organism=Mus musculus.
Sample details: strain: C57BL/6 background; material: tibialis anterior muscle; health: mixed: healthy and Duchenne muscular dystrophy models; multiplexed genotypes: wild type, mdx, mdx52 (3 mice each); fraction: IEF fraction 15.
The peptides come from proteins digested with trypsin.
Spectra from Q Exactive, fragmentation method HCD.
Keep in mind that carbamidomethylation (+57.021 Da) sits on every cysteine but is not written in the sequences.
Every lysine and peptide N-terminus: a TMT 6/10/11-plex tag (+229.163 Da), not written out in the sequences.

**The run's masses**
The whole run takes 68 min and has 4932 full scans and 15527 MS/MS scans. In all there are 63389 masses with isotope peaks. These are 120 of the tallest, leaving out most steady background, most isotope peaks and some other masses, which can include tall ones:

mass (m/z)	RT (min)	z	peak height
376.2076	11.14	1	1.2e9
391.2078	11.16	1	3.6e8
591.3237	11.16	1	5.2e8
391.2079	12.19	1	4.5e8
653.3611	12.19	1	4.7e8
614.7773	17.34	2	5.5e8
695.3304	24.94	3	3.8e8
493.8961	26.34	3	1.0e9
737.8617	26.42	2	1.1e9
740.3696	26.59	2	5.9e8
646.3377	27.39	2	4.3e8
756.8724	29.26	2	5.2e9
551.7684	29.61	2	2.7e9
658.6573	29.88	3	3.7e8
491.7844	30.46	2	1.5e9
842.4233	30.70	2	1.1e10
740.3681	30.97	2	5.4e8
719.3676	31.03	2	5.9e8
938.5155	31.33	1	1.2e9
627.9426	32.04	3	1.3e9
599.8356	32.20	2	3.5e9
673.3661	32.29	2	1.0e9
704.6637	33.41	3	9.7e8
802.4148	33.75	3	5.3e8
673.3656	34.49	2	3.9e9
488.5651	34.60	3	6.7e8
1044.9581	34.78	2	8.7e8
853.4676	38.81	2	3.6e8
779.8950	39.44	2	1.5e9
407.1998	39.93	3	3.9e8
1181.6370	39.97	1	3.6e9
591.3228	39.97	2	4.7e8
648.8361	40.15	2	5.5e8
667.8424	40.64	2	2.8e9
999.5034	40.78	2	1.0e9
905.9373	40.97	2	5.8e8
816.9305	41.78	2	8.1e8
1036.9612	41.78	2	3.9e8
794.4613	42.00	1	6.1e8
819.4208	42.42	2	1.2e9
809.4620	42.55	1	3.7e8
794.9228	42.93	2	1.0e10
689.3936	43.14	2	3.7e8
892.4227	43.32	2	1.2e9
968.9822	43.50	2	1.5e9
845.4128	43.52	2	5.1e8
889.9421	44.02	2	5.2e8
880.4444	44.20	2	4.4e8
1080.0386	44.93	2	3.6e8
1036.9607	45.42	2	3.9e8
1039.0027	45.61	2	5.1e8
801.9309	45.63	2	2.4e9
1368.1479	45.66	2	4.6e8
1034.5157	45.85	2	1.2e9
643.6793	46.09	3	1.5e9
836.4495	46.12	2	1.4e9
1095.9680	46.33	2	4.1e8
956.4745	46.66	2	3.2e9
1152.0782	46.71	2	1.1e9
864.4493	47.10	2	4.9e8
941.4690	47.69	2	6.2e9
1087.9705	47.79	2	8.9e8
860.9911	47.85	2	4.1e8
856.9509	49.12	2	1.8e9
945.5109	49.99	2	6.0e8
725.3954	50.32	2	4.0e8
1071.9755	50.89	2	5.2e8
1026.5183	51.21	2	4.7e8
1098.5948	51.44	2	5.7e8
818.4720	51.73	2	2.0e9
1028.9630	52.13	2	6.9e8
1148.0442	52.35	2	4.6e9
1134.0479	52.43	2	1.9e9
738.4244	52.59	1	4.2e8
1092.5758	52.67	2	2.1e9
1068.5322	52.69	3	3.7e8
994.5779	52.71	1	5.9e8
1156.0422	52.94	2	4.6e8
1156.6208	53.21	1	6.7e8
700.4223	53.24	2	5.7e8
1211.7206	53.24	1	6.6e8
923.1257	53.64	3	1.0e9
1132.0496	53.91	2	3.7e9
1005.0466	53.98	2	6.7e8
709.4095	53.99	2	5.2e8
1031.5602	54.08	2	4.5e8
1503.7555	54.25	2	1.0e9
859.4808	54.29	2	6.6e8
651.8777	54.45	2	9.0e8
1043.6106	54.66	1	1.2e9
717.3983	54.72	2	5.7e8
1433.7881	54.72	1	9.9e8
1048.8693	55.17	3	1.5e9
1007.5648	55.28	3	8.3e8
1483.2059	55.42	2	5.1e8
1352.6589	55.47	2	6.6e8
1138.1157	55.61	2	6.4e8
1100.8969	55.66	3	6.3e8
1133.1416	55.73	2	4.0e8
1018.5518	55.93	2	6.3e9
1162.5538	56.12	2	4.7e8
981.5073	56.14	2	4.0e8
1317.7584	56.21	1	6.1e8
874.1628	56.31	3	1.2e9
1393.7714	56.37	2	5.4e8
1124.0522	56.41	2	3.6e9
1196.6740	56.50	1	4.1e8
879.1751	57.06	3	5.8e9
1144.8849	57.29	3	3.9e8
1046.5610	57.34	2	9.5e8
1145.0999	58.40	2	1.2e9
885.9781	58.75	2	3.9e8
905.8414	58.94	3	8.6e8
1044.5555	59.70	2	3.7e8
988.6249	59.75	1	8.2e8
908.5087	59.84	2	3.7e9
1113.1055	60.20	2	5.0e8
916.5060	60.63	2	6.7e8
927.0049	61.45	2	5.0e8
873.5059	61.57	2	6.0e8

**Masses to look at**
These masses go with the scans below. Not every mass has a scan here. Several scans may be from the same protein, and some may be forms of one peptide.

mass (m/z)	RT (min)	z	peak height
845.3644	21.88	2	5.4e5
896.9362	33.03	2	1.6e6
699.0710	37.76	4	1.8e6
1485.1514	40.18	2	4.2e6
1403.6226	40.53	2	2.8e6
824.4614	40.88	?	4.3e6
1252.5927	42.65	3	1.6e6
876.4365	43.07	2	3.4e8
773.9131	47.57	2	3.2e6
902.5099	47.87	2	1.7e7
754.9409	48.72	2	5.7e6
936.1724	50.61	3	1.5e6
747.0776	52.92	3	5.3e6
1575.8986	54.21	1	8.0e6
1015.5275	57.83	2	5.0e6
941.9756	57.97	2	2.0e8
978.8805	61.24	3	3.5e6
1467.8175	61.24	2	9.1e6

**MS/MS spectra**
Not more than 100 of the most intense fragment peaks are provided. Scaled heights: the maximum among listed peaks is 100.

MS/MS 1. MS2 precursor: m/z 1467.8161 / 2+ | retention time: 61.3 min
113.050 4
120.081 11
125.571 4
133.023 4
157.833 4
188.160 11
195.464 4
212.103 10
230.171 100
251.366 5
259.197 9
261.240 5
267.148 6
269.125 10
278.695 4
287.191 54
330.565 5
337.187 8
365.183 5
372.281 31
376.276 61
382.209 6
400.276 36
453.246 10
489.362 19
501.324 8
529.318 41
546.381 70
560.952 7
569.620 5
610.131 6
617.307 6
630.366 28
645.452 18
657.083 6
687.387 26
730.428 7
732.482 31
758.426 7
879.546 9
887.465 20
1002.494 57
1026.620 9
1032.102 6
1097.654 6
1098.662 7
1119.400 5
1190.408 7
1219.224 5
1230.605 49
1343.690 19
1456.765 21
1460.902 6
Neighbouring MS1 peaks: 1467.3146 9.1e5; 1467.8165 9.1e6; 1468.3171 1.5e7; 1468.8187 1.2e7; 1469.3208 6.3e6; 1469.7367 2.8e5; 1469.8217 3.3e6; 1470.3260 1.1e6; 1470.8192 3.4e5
Fragment ions:
immonium F	120.081
internal-PN	212.103
whole tag	230.171
a(1)	259.197
internal-PNG	269.125
b(1)	287.191
a(2)	372.281
y(1)	376.276
internal-LPNG	382.209
b(2)	400.276
internal-PNGLA	453.246
y(2)	489.362
a(3)	501.324
b(3)	529.318
y(3)	546.381
b(4)	630.366
y(4)	645.452
b(5)	687.387
a(6)	730.428
y(5)	732.482
b(6)	758.426
y(6)	879.546
b(7)	887.465
b(8)	1002.494
y(7)	1026.620
y(8)	1097.654
y(8) isotope	1098.662
b(10)	1230.605
b(11)	1343.690
b(12)	1456.765
Assignment: GIETGAEDIDILPNGLAFFSVGLK
Reliability: 99%

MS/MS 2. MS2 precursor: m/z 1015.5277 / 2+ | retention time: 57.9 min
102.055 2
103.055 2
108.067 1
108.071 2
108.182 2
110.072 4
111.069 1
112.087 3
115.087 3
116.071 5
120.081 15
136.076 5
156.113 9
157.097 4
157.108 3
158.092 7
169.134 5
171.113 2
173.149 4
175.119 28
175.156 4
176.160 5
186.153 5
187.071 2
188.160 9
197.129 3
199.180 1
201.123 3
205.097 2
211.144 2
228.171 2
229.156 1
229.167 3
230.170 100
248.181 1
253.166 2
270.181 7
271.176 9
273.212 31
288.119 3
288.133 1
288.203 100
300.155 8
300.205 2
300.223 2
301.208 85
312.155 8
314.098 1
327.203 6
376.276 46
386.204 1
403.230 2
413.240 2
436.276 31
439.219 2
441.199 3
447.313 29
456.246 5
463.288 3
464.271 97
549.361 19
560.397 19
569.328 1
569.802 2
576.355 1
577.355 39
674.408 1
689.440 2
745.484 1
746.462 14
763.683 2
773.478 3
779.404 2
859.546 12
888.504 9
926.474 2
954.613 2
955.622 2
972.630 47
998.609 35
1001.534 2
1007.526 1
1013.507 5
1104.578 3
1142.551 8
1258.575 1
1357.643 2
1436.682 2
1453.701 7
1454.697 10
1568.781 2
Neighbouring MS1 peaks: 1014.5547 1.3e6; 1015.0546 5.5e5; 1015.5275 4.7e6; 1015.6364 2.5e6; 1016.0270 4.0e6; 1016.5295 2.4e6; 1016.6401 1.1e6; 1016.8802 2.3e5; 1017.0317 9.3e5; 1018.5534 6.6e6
Fragment ions:
immonium E	102.055
immonium R-NH3	112.087
immonium F	120.081
immonium Y	136.076
y(1)-H2O	157.108
y(1)-NH3	158.092
internal-PV-CO	169.134
y(1)	175.119
internal-AD	187.071
internal-PV	197.129
internal-FG	205.097
internal-LP	211.144
whole tag	230.170
y(2)-NH3	271.176
a(1)	273.212
internal-TAD	288.119
y(2)	288.203
internal-ADL	300.155
b(1)	301.208
internal-PVN(deam)	312.155
y(3)-NH3	386.204
y(3)	403.230
a(2)	436.276
internal-PVN(deam)E	441.199
b(2)	464.271
a(3)	549.361
b(3)	577.355
b(4)	674.408
a(5)	745.484
b(5)	773.478
y(7)	779.404
b(6)	888.504
y(8)	926.474
y(9)	1013.507
b(8)	1104.578
y(10)	1142.551
y(13)-NH3	1436.682
y(13)	1453.701
y(13) isotope	1454.697
Assignment: AYLPVN(deam)ESFGFTADLR
Reliability: 99%

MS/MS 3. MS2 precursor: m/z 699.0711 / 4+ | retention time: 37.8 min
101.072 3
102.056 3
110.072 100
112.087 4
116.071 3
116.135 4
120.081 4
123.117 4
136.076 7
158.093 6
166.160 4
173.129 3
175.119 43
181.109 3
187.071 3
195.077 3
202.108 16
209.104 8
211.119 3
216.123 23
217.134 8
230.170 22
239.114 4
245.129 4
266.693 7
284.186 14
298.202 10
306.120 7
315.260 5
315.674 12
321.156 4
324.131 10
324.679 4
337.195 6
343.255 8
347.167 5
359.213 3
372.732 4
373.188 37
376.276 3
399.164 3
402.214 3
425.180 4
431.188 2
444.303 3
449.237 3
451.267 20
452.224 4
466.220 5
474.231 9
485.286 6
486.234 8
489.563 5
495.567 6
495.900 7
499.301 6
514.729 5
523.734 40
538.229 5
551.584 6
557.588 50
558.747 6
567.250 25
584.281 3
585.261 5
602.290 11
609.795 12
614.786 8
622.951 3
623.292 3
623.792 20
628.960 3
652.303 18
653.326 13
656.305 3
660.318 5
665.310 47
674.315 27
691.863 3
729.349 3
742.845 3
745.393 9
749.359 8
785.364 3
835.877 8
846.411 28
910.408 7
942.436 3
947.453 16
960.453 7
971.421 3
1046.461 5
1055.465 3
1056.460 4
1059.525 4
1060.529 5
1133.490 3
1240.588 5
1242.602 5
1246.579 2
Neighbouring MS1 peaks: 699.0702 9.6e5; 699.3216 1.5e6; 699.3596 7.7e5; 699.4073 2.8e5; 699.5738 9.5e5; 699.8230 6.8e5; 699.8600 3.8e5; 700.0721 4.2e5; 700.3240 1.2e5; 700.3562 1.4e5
Fragment ions:
immonium Q	101.072
immonium E	102.056
immonium H	110.072
immonium R-NH3	112.087
immonium F	120.081
y(1)-NH3	158.093
y(1)	175.119
internal-HA-CO	181.109
internal-GE	187.071
internal-HA	209.104
internal-TH-CO	211.119
internal-PF-CO	217.134
whole tag	230.170
internal-TH	239.114
internal-PF	245.129
b(3)++	315.674
internal-HAD	324.131
b(1)	359.213
b(4)++	373.188
internal-THAD	425.180
b(6)++	466.220
y(4)-CH4SO	474.231
b(11)+++	495.567
b(11)+++ isotope	495.900
b(7)-H2O++	514.729
b(7)++	523.734
y(4)	538.229
b(13)+++	557.588
b(8)++	567.250
y(5)-CH4SO	602.290
b(9)-H2O++	614.786
b(9)++	623.792
b(10)-H2O++	665.310
b(10)++	674.315
b(11)++	742.845
y(6)-CH4SO	749.359
b(5)-NH3	785.364
b(13)++	835.877
y(7)-CH4SO	846.411
y(7)	910.408
b(15)++	942.436
y(8)-CH4SO	960.453
b(7)	1046.461
y(9)-CH4SO	1059.525
b(8)	1133.490
b(9)	1246.579
Assignment: ERDDGEDSLTHADVNPFQTM(ox)DR
Reliability: 99%

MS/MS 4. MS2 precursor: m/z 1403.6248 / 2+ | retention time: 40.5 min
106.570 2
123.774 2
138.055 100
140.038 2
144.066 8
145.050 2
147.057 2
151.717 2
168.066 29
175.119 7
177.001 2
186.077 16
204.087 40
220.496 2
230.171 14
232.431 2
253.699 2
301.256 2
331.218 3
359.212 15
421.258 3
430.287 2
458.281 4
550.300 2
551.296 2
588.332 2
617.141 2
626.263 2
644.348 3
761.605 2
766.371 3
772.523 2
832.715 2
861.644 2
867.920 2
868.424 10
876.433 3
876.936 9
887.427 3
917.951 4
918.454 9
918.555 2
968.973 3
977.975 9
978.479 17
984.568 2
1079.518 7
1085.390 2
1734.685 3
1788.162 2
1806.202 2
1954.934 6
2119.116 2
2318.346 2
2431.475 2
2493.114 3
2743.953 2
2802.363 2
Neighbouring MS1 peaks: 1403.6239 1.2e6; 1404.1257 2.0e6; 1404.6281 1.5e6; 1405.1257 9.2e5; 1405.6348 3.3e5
Fragment ions:
HexNAc fragment oxonium	138.055
HexNAc fragment oxonium	144.066
HexNAc-2H2O oxonium	168.066
y(1)	175.119
HexNAc-H2O oxonium	186.077
HexNAc oxonium	204.087
whole tag	230.171
a(1)	331.218
b(1)	359.212
y(3)	421.258
a(2)	430.287
b(2)	458.281
y(4)	550.300
b(4)	644.348
y(6)	766.371
Y0++	876.433
b(6)	887.427
Y1++	977.975
Y1++ isotope	978.479
Y2++	1079.518
Y1	1954.934
Assignment: EVGEEN(HexNAc2Hex4)VSEEVFR
Reliability: 90%

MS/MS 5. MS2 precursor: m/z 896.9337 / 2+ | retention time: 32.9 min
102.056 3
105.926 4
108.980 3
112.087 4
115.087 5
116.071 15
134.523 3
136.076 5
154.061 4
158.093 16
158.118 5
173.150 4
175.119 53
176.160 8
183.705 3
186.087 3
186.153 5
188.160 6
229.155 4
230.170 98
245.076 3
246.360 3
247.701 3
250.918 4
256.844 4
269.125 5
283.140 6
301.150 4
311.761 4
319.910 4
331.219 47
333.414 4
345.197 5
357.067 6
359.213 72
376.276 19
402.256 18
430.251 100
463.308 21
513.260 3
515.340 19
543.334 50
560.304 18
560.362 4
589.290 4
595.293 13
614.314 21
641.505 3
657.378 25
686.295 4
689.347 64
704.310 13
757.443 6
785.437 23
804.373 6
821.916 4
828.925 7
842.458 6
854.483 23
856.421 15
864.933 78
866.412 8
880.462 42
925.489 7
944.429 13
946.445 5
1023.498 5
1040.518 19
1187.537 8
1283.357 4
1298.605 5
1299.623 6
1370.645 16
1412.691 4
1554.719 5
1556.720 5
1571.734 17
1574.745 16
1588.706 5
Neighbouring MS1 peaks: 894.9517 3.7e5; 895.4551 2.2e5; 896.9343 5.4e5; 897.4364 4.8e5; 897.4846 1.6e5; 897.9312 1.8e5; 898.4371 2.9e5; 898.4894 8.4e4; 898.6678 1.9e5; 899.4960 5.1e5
Fragment ions:
immonium E	102.056
immonium R-NH3	112.087
y(1)-NH3	158.093
y(1)	175.119
internal-QG	186.087
whole tag	230.170
internal-DE	245.076
y(2)-NH3	301.150
a(1)	331.219
b(1)	359.213
a(2)	402.256
b(2)	430.251
a(3)	515.340
b(3)	543.334
y(4)	560.304
b(4)	657.378
y(5)	689.347
a(5)	757.443
b(5)	785.437
y(6)	804.373
b(6)	842.458
p-CH4SO++	864.933
b(7)-CH4SO	925.489
y(8)-CH4SO	944.429
b(8)-CH4SO	1040.518
b(10)-CH4SO	1298.605
y(11)-CH4SO	1299.623
Assignment: EAINQGM(ox)DEELE(me)R
Reliability: 85%
Also possible: EAINQGM(ox)DEE(me)LER, probability 5%
Localization is not certain.

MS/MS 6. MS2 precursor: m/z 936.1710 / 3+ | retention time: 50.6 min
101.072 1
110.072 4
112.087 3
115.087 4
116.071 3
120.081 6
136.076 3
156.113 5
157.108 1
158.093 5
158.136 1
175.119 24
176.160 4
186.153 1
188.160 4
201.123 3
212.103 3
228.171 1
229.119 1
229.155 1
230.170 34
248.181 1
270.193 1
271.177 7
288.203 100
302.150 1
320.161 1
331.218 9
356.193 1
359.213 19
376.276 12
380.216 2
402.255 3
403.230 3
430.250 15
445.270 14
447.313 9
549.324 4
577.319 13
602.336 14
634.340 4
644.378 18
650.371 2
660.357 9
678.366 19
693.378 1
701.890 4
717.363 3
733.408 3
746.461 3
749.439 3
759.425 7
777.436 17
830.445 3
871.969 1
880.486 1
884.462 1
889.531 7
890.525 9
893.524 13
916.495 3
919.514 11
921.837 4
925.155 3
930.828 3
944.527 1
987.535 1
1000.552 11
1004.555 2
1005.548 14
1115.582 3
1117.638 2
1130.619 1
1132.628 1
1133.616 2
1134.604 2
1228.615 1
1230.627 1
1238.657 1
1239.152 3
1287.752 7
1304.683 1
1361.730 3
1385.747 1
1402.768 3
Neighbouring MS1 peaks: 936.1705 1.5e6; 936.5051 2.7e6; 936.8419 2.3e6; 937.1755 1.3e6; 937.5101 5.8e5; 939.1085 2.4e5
Fragment ions:
immonium Q	101.072
immonium R-NH3	112.087
immonium F	120.081
y(1)-H2O	157.108
y(1)-NH3	158.093
y(1)	175.119
internal-TV	201.123
internal-ID	229.119
whole tag	230.170
y(2)-H2O	270.193
y(2)-NH3	271.177
y(2)	288.203
internal-AFT-H2O	302.150
internal-AFT	320.161
a(1)	331.218
b(1)	359.213
a(2)	402.255
y(3)	403.230
b(2)	430.250
y(5)++	445.270
a(3)	549.324
b(3)	577.319
internal-DKE	602.336
y(9)++	644.378
a(4)	650.371
b(4)-H2O	660.357
b(4)	678.366
y(10)-NH3++	693.378
y(10)++	701.890
internal-DKED	717.363
a(5)	749.439
b(5)-H2O	759.425
b(5)	777.436
y(5)	889.531
b(6)	890.525
b(7)-H2O	987.535
y(6)	1004.555
b(7)	1005.548
y(7)	1117.638
b(9)-NH3	1230.627
y(9)	1287.752
y(10)-NH3	1385.747
y(10)	1402.768
Assignment: EAFTVIDQNR(cit)DGIIDKEDLR
Reliability: 50%
Also possible: EAFTVIDQN(deam)RDGIIDKEDLR, probability 40%; EAFTVIDQ(deam)NRDGIIDKEDLR, probability 5%
Localization is not certain.

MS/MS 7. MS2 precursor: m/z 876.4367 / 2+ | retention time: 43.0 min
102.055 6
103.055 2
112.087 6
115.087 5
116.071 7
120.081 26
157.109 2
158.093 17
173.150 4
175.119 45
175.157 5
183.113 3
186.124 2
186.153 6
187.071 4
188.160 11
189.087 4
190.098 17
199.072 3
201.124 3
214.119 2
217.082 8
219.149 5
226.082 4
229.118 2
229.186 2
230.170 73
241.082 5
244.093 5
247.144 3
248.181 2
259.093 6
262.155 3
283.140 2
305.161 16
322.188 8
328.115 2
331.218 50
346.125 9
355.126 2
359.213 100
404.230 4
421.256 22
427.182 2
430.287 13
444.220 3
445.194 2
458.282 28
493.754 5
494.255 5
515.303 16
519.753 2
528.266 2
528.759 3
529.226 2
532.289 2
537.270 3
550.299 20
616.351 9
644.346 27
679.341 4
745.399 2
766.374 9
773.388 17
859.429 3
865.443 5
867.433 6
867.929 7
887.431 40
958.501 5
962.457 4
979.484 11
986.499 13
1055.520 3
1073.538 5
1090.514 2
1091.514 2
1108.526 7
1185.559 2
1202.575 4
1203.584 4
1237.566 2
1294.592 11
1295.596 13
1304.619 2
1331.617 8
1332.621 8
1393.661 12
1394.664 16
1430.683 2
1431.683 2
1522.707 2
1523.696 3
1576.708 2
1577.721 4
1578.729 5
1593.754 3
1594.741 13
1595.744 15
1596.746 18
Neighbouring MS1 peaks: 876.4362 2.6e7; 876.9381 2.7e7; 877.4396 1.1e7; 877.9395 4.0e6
Fragment ions:
immonium E	102.055
immonium R-NH3	112.087
immonium F	120.081
y(1)-H2O	157.109
y(1)-NH3	158.093
y(1)	175.119
internal-NV-CO	186.124
internal-GE	187.071
internal-SE-CO	189.087
internal-SE-H2O	199.072
internal-EV-CO	201.124
internal-NV	214.119
internal-SE	217.082
internal-VF-CO	219.149
internal-EN-H2O	226.082
internal-EV	229.118
whole tag	230.170
internal-EE-H2O	241.082
internal-EN	244.093
internal-VF	247.144
internal-EE	259.093
y(2)-NH3	305.161
y(2)	322.188
internal-SEE-H2O	328.115
a(1)	331.218
internal-SEE	346.125
b(1)	359.213
y(3)-NH3	404.230
y(3)	421.256
a(2)	430.287
internal-VSEE	445.194
b(2)	458.282
b(3)	515.303
y(4)-H2O	532.289
y(4)	550.299
a(4)	616.351
b(4)	644.346
y(5)	679.341
a(5)	745.399
y(6)	766.374
b(5)	773.388
y(7)	865.443
p-H2O++	867.433
p-NH3++	867.929
b(6)	887.431
a(7)	958.501
y(8)-NH3	962.457
y(8)	979.484
b(7)	986.499
b(8)-H2O	1055.520
b(8)	1073.538
y(9)-H2O	1090.514
y(9)-H2O isotope	1091.514
y(9)	1108.526
b(9)-NH3	1185.559
b(9)	1202.575
b(9) isotope	1203.584
y(10)	1237.566
y(11)	1294.592
y(11) isotope	1295.596
b(10)	1331.617
b(10) isotope	1332.621
y(12)	1393.661
y(12) isotope	1394.664
b(11)	1430.683
b(11) isotope	1431.683
Assignment: EVGEENVSEEVFR
Reliability: 99%

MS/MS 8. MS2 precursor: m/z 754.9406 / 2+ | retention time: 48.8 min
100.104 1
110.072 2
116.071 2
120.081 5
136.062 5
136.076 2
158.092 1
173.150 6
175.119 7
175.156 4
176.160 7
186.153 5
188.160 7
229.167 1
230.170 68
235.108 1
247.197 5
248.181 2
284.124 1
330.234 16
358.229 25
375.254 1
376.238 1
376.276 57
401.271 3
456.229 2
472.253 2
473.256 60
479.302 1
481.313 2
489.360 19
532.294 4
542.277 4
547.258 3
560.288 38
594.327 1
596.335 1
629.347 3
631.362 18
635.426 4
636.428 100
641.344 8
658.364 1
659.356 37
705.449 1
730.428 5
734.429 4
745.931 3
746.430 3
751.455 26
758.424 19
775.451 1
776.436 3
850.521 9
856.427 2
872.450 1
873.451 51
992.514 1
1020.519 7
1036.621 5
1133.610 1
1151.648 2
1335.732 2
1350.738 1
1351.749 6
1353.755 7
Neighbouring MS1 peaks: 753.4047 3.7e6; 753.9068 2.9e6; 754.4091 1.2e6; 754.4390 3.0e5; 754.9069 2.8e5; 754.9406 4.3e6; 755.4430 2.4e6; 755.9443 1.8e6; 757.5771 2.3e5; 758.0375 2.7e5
Fragment ions:
immonium F	120.081
whole tag	230.170
a(1)	330.234
b(1)	358.229
y(1)	376.276
b(2)-NH3	456.229
b(2)	473.256
y(2)	489.360
a(3)	532.294
b(3)-H2O	542.277
b(3)	560.288
a(4)	631.362
y(3)	636.428
b(4)-H2O	641.344
b(4)	659.356
a(5)	730.428
y(4)-NH3	734.429
p-H2O++	745.931
p-NH3++	746.430
y(4)	751.455
b(5)	758.424
y(5)	850.521
b(6)-NH3	856.427
b(6)	873.451
b(7)	1020.519
y(7)	1036.621
b(8)	1133.610
y(8)	1151.648
Assignment: QDSVVN(deam)FLK
Reliability: 99%

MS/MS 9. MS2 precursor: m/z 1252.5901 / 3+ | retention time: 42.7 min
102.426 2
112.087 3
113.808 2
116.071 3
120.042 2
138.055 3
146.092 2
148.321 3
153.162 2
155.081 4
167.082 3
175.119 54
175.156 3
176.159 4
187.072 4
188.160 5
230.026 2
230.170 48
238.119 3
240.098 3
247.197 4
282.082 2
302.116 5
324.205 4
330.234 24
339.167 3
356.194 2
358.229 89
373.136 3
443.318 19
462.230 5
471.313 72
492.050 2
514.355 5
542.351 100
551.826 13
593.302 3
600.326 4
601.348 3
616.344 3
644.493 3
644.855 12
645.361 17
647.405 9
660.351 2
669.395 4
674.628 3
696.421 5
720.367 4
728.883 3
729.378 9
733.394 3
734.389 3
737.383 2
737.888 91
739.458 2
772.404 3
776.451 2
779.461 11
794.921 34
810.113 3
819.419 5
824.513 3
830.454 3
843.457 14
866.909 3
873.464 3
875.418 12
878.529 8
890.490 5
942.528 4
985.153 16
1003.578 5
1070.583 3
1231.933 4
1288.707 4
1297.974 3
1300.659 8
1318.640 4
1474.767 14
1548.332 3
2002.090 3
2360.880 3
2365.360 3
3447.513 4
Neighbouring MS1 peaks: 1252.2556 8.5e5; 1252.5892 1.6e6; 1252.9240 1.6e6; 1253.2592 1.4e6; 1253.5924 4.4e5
Fragment ions:
immonium R-NH3	112.087
internal-PG	155.081
y(1)	175.119
internal-GE	187.072
whole tag	230.170
internal-PGM(ox)	302.116
y(3)++	324.205
a(1)	330.234
internal-VQQ	356.194
b(1)	358.229
internal-GEGE	373.136
a(2)	443.318
b(2)	471.313
a(3)	514.355
b(3)	542.351
y(7)++	551.826
internal-NEK	601.348
y(8)++	616.344
y(9)++	644.855
y(9)++ isotope	645.361
y(3)	647.405
b(5)	696.421
y(11)-H2O++	728.883
y(11)-NH3++	729.378
y(11)++	737.888
y(4)	776.451
b(6)-CH4SO	779.461
b(6)	843.457
y(13)-NH3++	866.909
y(5)-NH3	873.464
y(13)++	875.418
b(7)-CH4SO	878.529
y(5)	890.490
b(7)	942.528
y(6)	1003.578
b(8)	1070.583
y(9)	1288.707
y(11)	1474.767
Assignment: QLAPGM(ox)VQQMQSVCSDCN(deam)GEGEVINEKDR via the M+1 peak
Reliability: 90%

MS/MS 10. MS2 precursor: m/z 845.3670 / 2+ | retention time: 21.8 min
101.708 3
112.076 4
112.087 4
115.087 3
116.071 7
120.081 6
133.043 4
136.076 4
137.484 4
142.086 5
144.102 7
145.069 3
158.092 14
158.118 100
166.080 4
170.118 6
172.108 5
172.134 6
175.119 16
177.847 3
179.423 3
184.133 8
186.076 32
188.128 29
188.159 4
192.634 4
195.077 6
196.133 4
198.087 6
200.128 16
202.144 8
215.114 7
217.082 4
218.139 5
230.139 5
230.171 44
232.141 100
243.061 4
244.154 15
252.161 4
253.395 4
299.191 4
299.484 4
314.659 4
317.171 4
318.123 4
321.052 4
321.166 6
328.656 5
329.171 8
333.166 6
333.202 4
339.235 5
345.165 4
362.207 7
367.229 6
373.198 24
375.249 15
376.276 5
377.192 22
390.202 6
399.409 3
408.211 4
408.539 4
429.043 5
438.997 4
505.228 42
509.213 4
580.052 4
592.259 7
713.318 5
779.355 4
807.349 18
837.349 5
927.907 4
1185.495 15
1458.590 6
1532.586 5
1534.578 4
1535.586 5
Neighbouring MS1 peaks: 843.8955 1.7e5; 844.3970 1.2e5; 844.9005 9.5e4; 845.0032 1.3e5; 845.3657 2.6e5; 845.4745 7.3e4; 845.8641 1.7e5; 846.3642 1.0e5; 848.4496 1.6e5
Fragment ions:
immonium R-NH3	112.087
immonium F	120.081
immonium C(cam)	133.043
y(1)-NH3	158.092
y(1)	175.119
y(2)-NH3	215.114
whole tag	230.171
y(2)	232.141
a(1)	362.207
b(1)	390.202
b(2)	505.228
b(3)	592.259
a(5)	779.355
b(5)	807.349
y(10)	1185.495
b(10)	1458.590
Assignment: CDSSQFQCTN(deam)GR
Reliability: 90%

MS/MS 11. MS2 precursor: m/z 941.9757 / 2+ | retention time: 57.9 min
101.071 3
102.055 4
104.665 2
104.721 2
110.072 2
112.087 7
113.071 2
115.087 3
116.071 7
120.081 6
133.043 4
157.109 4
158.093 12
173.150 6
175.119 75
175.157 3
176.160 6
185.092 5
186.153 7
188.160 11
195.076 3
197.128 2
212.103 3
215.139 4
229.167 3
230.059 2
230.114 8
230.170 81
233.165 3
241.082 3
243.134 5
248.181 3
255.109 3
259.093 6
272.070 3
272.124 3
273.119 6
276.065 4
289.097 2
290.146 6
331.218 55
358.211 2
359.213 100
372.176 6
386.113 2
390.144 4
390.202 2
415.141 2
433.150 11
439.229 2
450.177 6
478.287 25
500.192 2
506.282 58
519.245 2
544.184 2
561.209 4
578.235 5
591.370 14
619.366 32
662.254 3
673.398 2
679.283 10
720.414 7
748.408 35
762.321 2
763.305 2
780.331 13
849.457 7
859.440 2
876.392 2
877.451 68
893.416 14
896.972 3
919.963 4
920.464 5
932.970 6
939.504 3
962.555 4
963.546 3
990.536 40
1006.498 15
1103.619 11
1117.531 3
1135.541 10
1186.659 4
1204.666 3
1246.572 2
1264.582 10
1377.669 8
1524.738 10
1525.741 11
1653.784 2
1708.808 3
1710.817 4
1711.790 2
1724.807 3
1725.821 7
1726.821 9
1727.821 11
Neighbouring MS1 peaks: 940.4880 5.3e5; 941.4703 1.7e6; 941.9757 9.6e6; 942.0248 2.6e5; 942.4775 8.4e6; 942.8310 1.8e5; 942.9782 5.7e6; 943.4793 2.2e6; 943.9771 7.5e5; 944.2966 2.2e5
Fragment ions:
immonium Q	101.071
immonium E	102.055
immonium R-NH3	112.087
immonium F	120.081
immonium C(cam)	133.043
y(1)-H2O	157.109
y(1)-NH3	158.093
y(1)	175.119
internal-LT-H2O	197.128
internal-TQ-H2O	212.103
internal-LT	215.139
internal-TQ	230.114
whole tag	230.170
internal-EE-H2O	241.082
internal-LE	243.134
internal-EE	259.093
y(2)-NH3	273.119
internal-CD	276.065
internal-QC	289.097
y(2)	290.146
a(1)	331.218
b(1)	359.213
internal-LEE	372.176
internal-TQC	390.144
internal-FLE	390.202
y(3)-NH3	433.150
y(3)	450.177
a(2)	478.287
b(2)	506.282
internal-FLEE	519.245
y(4)-NH3	561.209
y(4)	578.235
a(3)	591.370
b(3)	619.366
y(5)-NH3	662.254
y(5)	679.283
a(4)	720.414
b(4)	748.408
y(6)-H2O	762.321
y(6)-NH3	763.305
y(6)	780.331
a(5)	849.457
b(5)-H2O	859.440
y(7)-NH3	876.392
b(5)	877.451
y(7)	893.416
p-H2O++	932.970
b(6)	990.536
y(8)	1006.498
b(7)	1103.619
y(9)-H2O	1117.531
y(9)	1135.541
b(8)-H2O	1186.659
b(8)	1204.666
y(10)-H2O	1246.572
y(10)	1264.582
y(11)	1377.669
y(12)	1524.738
y(12) isotope	1525.741
Assignment: Q(deam)FLEELLTTQCDR
Reliability: 99%

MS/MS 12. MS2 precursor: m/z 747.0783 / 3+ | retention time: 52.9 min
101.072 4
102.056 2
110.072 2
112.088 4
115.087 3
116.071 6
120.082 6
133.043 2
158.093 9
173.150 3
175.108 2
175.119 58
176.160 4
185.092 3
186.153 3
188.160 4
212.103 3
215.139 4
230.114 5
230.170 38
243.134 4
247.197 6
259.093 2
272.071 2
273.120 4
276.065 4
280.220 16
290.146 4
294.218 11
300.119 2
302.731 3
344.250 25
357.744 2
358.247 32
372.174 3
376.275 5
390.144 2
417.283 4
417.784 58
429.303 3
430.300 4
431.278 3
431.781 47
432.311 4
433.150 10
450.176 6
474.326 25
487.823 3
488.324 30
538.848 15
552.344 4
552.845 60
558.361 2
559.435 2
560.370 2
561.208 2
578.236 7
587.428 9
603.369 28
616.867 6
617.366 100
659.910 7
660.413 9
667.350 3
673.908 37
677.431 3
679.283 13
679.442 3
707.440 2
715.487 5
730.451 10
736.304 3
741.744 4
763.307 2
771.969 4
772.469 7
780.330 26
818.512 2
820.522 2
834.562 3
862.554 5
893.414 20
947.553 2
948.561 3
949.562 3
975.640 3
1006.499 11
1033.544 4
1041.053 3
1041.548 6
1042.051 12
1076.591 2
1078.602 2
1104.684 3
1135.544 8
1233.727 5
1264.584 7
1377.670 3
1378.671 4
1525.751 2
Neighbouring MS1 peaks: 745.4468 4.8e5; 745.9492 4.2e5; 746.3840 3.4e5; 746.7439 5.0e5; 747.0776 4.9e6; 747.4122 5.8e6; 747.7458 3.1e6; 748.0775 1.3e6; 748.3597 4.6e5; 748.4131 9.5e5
Against scan 11, this peptide measures about 356.28 Da heavier. Shared peaks include scan 11's y(4), y(5), y(6), y(7), y(8), y(9), y(10) and y(11). Shifted by that mass: scan 11's b(1) to 715.487 (b(2) here), b(2) to 862.554 (b(3) here), b(3) to 975.640 (b(4) here), b(4) to 1104.684 (b(5) here), b(5) to 1233.727 (b(6) here).
Fragment ions:
immonium Q	101.072
immonium E	102.056
immonium R-NH3	112.088
immonium F	120.082
immonium C(cam)	133.043
y(1)-NH3	158.093
y(1)	175.119
internal-TQ-H2O	212.103
internal-LT	215.139
internal-TQ	230.114
whole tag	230.170
internal-LE	243.134
internal-EE	259.093
y(2)-NH3	273.120
internal-CD	276.065
y(2)	290.146
b(1)++	294.218
b(2)++	358.247
internal-LEE	372.174
internal-TQC	390.144
b(3)++	431.781
y(3)-NH3	433.150
y(3)	450.176
b(4)++	488.324
b(5)++	552.845
a(1)	559.435
y(4)-NH3	561.208
y(4)	578.236
b(1)	587.428
b(6)++	617.366
b(7)++	673.908
y(5)	679.283
b(2)	715.487
b(8)++	730.451
y(6)-NH3	763.307
b(9)-H2O++	771.969
b(9)-H2O++ isotope	772.469
y(6)	780.330
a(3)	834.562
b(3)	862.554
y(7)	893.414
b(4)	975.640
y(8)	1006.499
b(5)	1104.684
y(9)	1135.544
b(6)	1233.727
y(10)	1264.584
y(11)	1377.670
y(11) isotope	1378.671
Assignment: KQFLEELLTTQCDR
Reliability: 99%

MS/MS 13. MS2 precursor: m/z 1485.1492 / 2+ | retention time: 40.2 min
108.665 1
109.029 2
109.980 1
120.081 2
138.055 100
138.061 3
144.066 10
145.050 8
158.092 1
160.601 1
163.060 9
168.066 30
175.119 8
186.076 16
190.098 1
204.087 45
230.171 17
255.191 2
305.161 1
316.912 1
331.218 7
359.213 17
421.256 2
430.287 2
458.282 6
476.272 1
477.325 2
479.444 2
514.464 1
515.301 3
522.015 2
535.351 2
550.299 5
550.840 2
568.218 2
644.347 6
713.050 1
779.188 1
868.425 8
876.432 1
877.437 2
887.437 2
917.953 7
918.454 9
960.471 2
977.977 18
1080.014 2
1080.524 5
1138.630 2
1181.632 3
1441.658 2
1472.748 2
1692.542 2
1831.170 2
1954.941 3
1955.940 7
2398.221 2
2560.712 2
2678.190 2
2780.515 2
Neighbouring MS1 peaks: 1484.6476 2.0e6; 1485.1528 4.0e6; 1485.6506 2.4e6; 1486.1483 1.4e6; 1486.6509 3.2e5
Fragment ions:
immonium F	120.081
HexNAc fragment oxonium	138.055
HexNAc fragment oxonium	144.066
y(1)-NH3	158.092
HexNAc-2H2O oxonium	168.066
y(1)	175.119
HexNAc-H2O oxonium	186.076
HexNAc oxonium	204.087
whole tag	230.171
y(2)-NH3	305.161
a(1)	331.218
b(1)	359.213
y(3)	421.256
a(2)	430.287
b(2)	458.282
b(3)	515.301
y(4)	550.299
b(4)	644.347
Y0++	876.432
b(6)	887.437
Y1++	977.977
Y1	1954.941
Y1 isotope	1955.940
Assignment: EVGEEN(HexNAc2Hex5)VSEEVFR via the M+1 peak
Reliability: 90%

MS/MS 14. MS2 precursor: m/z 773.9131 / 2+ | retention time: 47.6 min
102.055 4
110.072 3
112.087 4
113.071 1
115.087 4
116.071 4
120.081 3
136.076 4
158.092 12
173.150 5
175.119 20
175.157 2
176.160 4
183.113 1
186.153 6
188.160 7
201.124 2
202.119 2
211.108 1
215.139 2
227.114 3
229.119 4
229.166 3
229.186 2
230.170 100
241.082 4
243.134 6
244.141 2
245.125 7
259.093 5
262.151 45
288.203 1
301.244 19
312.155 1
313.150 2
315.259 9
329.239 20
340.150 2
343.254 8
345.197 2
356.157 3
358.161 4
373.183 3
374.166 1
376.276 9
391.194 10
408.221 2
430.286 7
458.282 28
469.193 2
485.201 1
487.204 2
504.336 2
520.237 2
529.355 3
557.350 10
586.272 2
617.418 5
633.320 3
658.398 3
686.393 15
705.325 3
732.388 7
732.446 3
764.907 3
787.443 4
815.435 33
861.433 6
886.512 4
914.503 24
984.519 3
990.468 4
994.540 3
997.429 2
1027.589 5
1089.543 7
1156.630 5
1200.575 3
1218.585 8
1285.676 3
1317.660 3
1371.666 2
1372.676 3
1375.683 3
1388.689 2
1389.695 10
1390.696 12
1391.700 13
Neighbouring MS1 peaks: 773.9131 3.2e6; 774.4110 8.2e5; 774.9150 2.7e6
Fragment ions:
immonium E	102.055
immonium R-NH3	112.087
y(1)-NH3	158.092
y(1)	175.119
internal-EV-CO	201.124
internal-EV-H2O	211.108
internal-IE-CO	215.139
internal-EV	229.119
whole tag	230.170
internal-EE-H2O	241.082
internal-IE	243.134
y(2)-H2O	244.141
y(2)-NH3	245.125
internal-EE	259.093
y(2)	262.151
a(1)	301.244
b(1)	329.239
internal-EVE-H2O	340.150
internal-EVE	358.161
y(3)-H2O	373.183
y(3)-NH3	374.166
y(3)	391.194
a(2)	430.286
b(2)	458.282
internal-EVEE	487.204
y(4)	520.237
a(3)	529.355
b(3)	557.350
y(5)	633.320
a(4)	658.398
b(4)	686.393
y(6)	732.388
p-H2O++	764.907
a(5)	787.443
b(5)	815.435
y(7)	861.433
a(6)	886.512
b(6)	914.503
y(8)	990.468
b(7)	1027.589
y(9)	1089.543
b(8)	1156.630
y(10)-H2O	1200.575
y(10)	1218.585
b(9)	1285.676
Assignment: VEVEEVIEESR
Reliability: 99%

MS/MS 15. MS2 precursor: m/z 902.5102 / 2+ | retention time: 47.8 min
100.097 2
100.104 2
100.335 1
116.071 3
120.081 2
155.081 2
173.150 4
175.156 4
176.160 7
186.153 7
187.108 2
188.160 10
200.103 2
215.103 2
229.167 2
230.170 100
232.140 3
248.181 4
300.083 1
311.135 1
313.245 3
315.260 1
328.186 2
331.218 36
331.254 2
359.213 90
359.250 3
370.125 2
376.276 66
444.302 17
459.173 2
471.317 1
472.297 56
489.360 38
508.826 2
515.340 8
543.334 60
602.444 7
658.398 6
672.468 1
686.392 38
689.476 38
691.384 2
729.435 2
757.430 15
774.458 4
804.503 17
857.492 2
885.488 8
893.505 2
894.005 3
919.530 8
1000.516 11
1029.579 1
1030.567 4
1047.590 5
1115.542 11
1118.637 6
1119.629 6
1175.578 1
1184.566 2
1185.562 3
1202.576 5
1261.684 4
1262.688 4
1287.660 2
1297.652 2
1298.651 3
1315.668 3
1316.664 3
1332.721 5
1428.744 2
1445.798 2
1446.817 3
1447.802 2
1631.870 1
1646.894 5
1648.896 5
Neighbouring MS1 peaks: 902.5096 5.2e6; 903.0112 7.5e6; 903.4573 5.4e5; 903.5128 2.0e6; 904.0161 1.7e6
Fragment ions:
internal-AE(me)-CO	187.108
internal-AQ	200.103
internal-AE(me)	215.103
whole tag	230.170
internal-LAE(me)	328.186
a(1)	331.218
b(1)	359.213
y(1)-NH3	359.250
y(1)	376.276
a(2)	444.302
b(2)	472.297
y(2)	489.360
a(3)	515.340
b(3)	543.334
y(3)	602.444
a(4)	658.398
b(4)	686.392
y(4)	689.476
a(5)	729.435
b(5)	757.430
y(5)	804.503
a(6)	857.492
b(6)	885.488
p-H2O++	893.505
p-H2O++ isotope	894.005
y(6)	919.530
b(7)	1000.516
y(7)-H2O	1029.579
y(7)-NH3	1030.567
y(7)	1047.590
b(8)	1115.542
b(9)-H2O	1184.566
b(9)	1202.576
y(9)	1261.684
y(9) isotope	1262.688
a(10)	1287.660
b(10)-H2O	1297.652
b(10)-H2O isotope	1298.651
b(10)	1315.668
b(10) isotope	1316.664
y(10)	1332.721
b(11)	1428.744
y(11)	1445.798
Assignment: ELAE(me)AQDDSILK
Reliability: 90%

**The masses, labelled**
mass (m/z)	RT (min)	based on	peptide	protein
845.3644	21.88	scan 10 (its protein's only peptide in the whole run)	CDSSQFQCTN(deam)GR	Vldlr (rests on one peptide)
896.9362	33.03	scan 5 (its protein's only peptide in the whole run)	EAINQGM(ox)DEELE(me)R (site uncertain)	Pdhb (rests on one peptide)
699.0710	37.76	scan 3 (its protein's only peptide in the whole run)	ERDDGEDSLTHADVNPFQTM(ox)DR	Mlf1 (rests on one peptide)
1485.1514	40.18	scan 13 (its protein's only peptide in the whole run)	EVGEEN(HexNAc2Hex5)VSEEVFR via the M+1 peak	Hrc (rests on one peptide)
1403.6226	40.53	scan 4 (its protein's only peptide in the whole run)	EVGEEN(HexNAc2Hex4)VSEEVFR	Hrc (rests on one peptide)
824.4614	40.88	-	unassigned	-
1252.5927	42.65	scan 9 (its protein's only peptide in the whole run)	QLAPGM(ox)VQQMQSVCSDCN(deam)GEGEVINEKDR via the M+1 peak	Dnaja2 (rests on one peptide)
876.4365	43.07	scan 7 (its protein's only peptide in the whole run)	EVGEENVSEEVFR	Hrc (rests on one peptide)
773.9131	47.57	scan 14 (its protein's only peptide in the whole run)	VEVEEVIEESR	Cavin1 (rests on one peptide)
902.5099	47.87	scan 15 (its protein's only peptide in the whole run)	ELAE(me)AQDDSILK	Atp5me (rests on one peptide)
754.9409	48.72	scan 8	QDSVVN(deam)FLK	Crat
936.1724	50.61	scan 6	EAFTVIDQNR(cit)DGIIDKEDLR (site uncertain)	Myl11
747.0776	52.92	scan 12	KQFLEELLTTQCDR	Myl11
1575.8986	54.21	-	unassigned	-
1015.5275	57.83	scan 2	AYLPVN(deam)ESFGFTADLR	Eef2
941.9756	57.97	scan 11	Q(deam)FLEELLTTQCDR	Myl11
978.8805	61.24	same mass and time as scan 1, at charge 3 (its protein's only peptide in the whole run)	GIETGAEDIDILPNGLAFFSVGLK	Pon2 (rests on one peptide)
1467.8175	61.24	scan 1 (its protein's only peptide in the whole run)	GIETGAEDIDILPNGLAFFSVGLK	Pon2 (rests on one peptide)

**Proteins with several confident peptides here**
- Scans 6, 11 and 12: 3 peptides of Myosin regulatory light chain 11 (Myl11, P97457). These scans cover residues 32-51 and 117-130 of its 169 residues.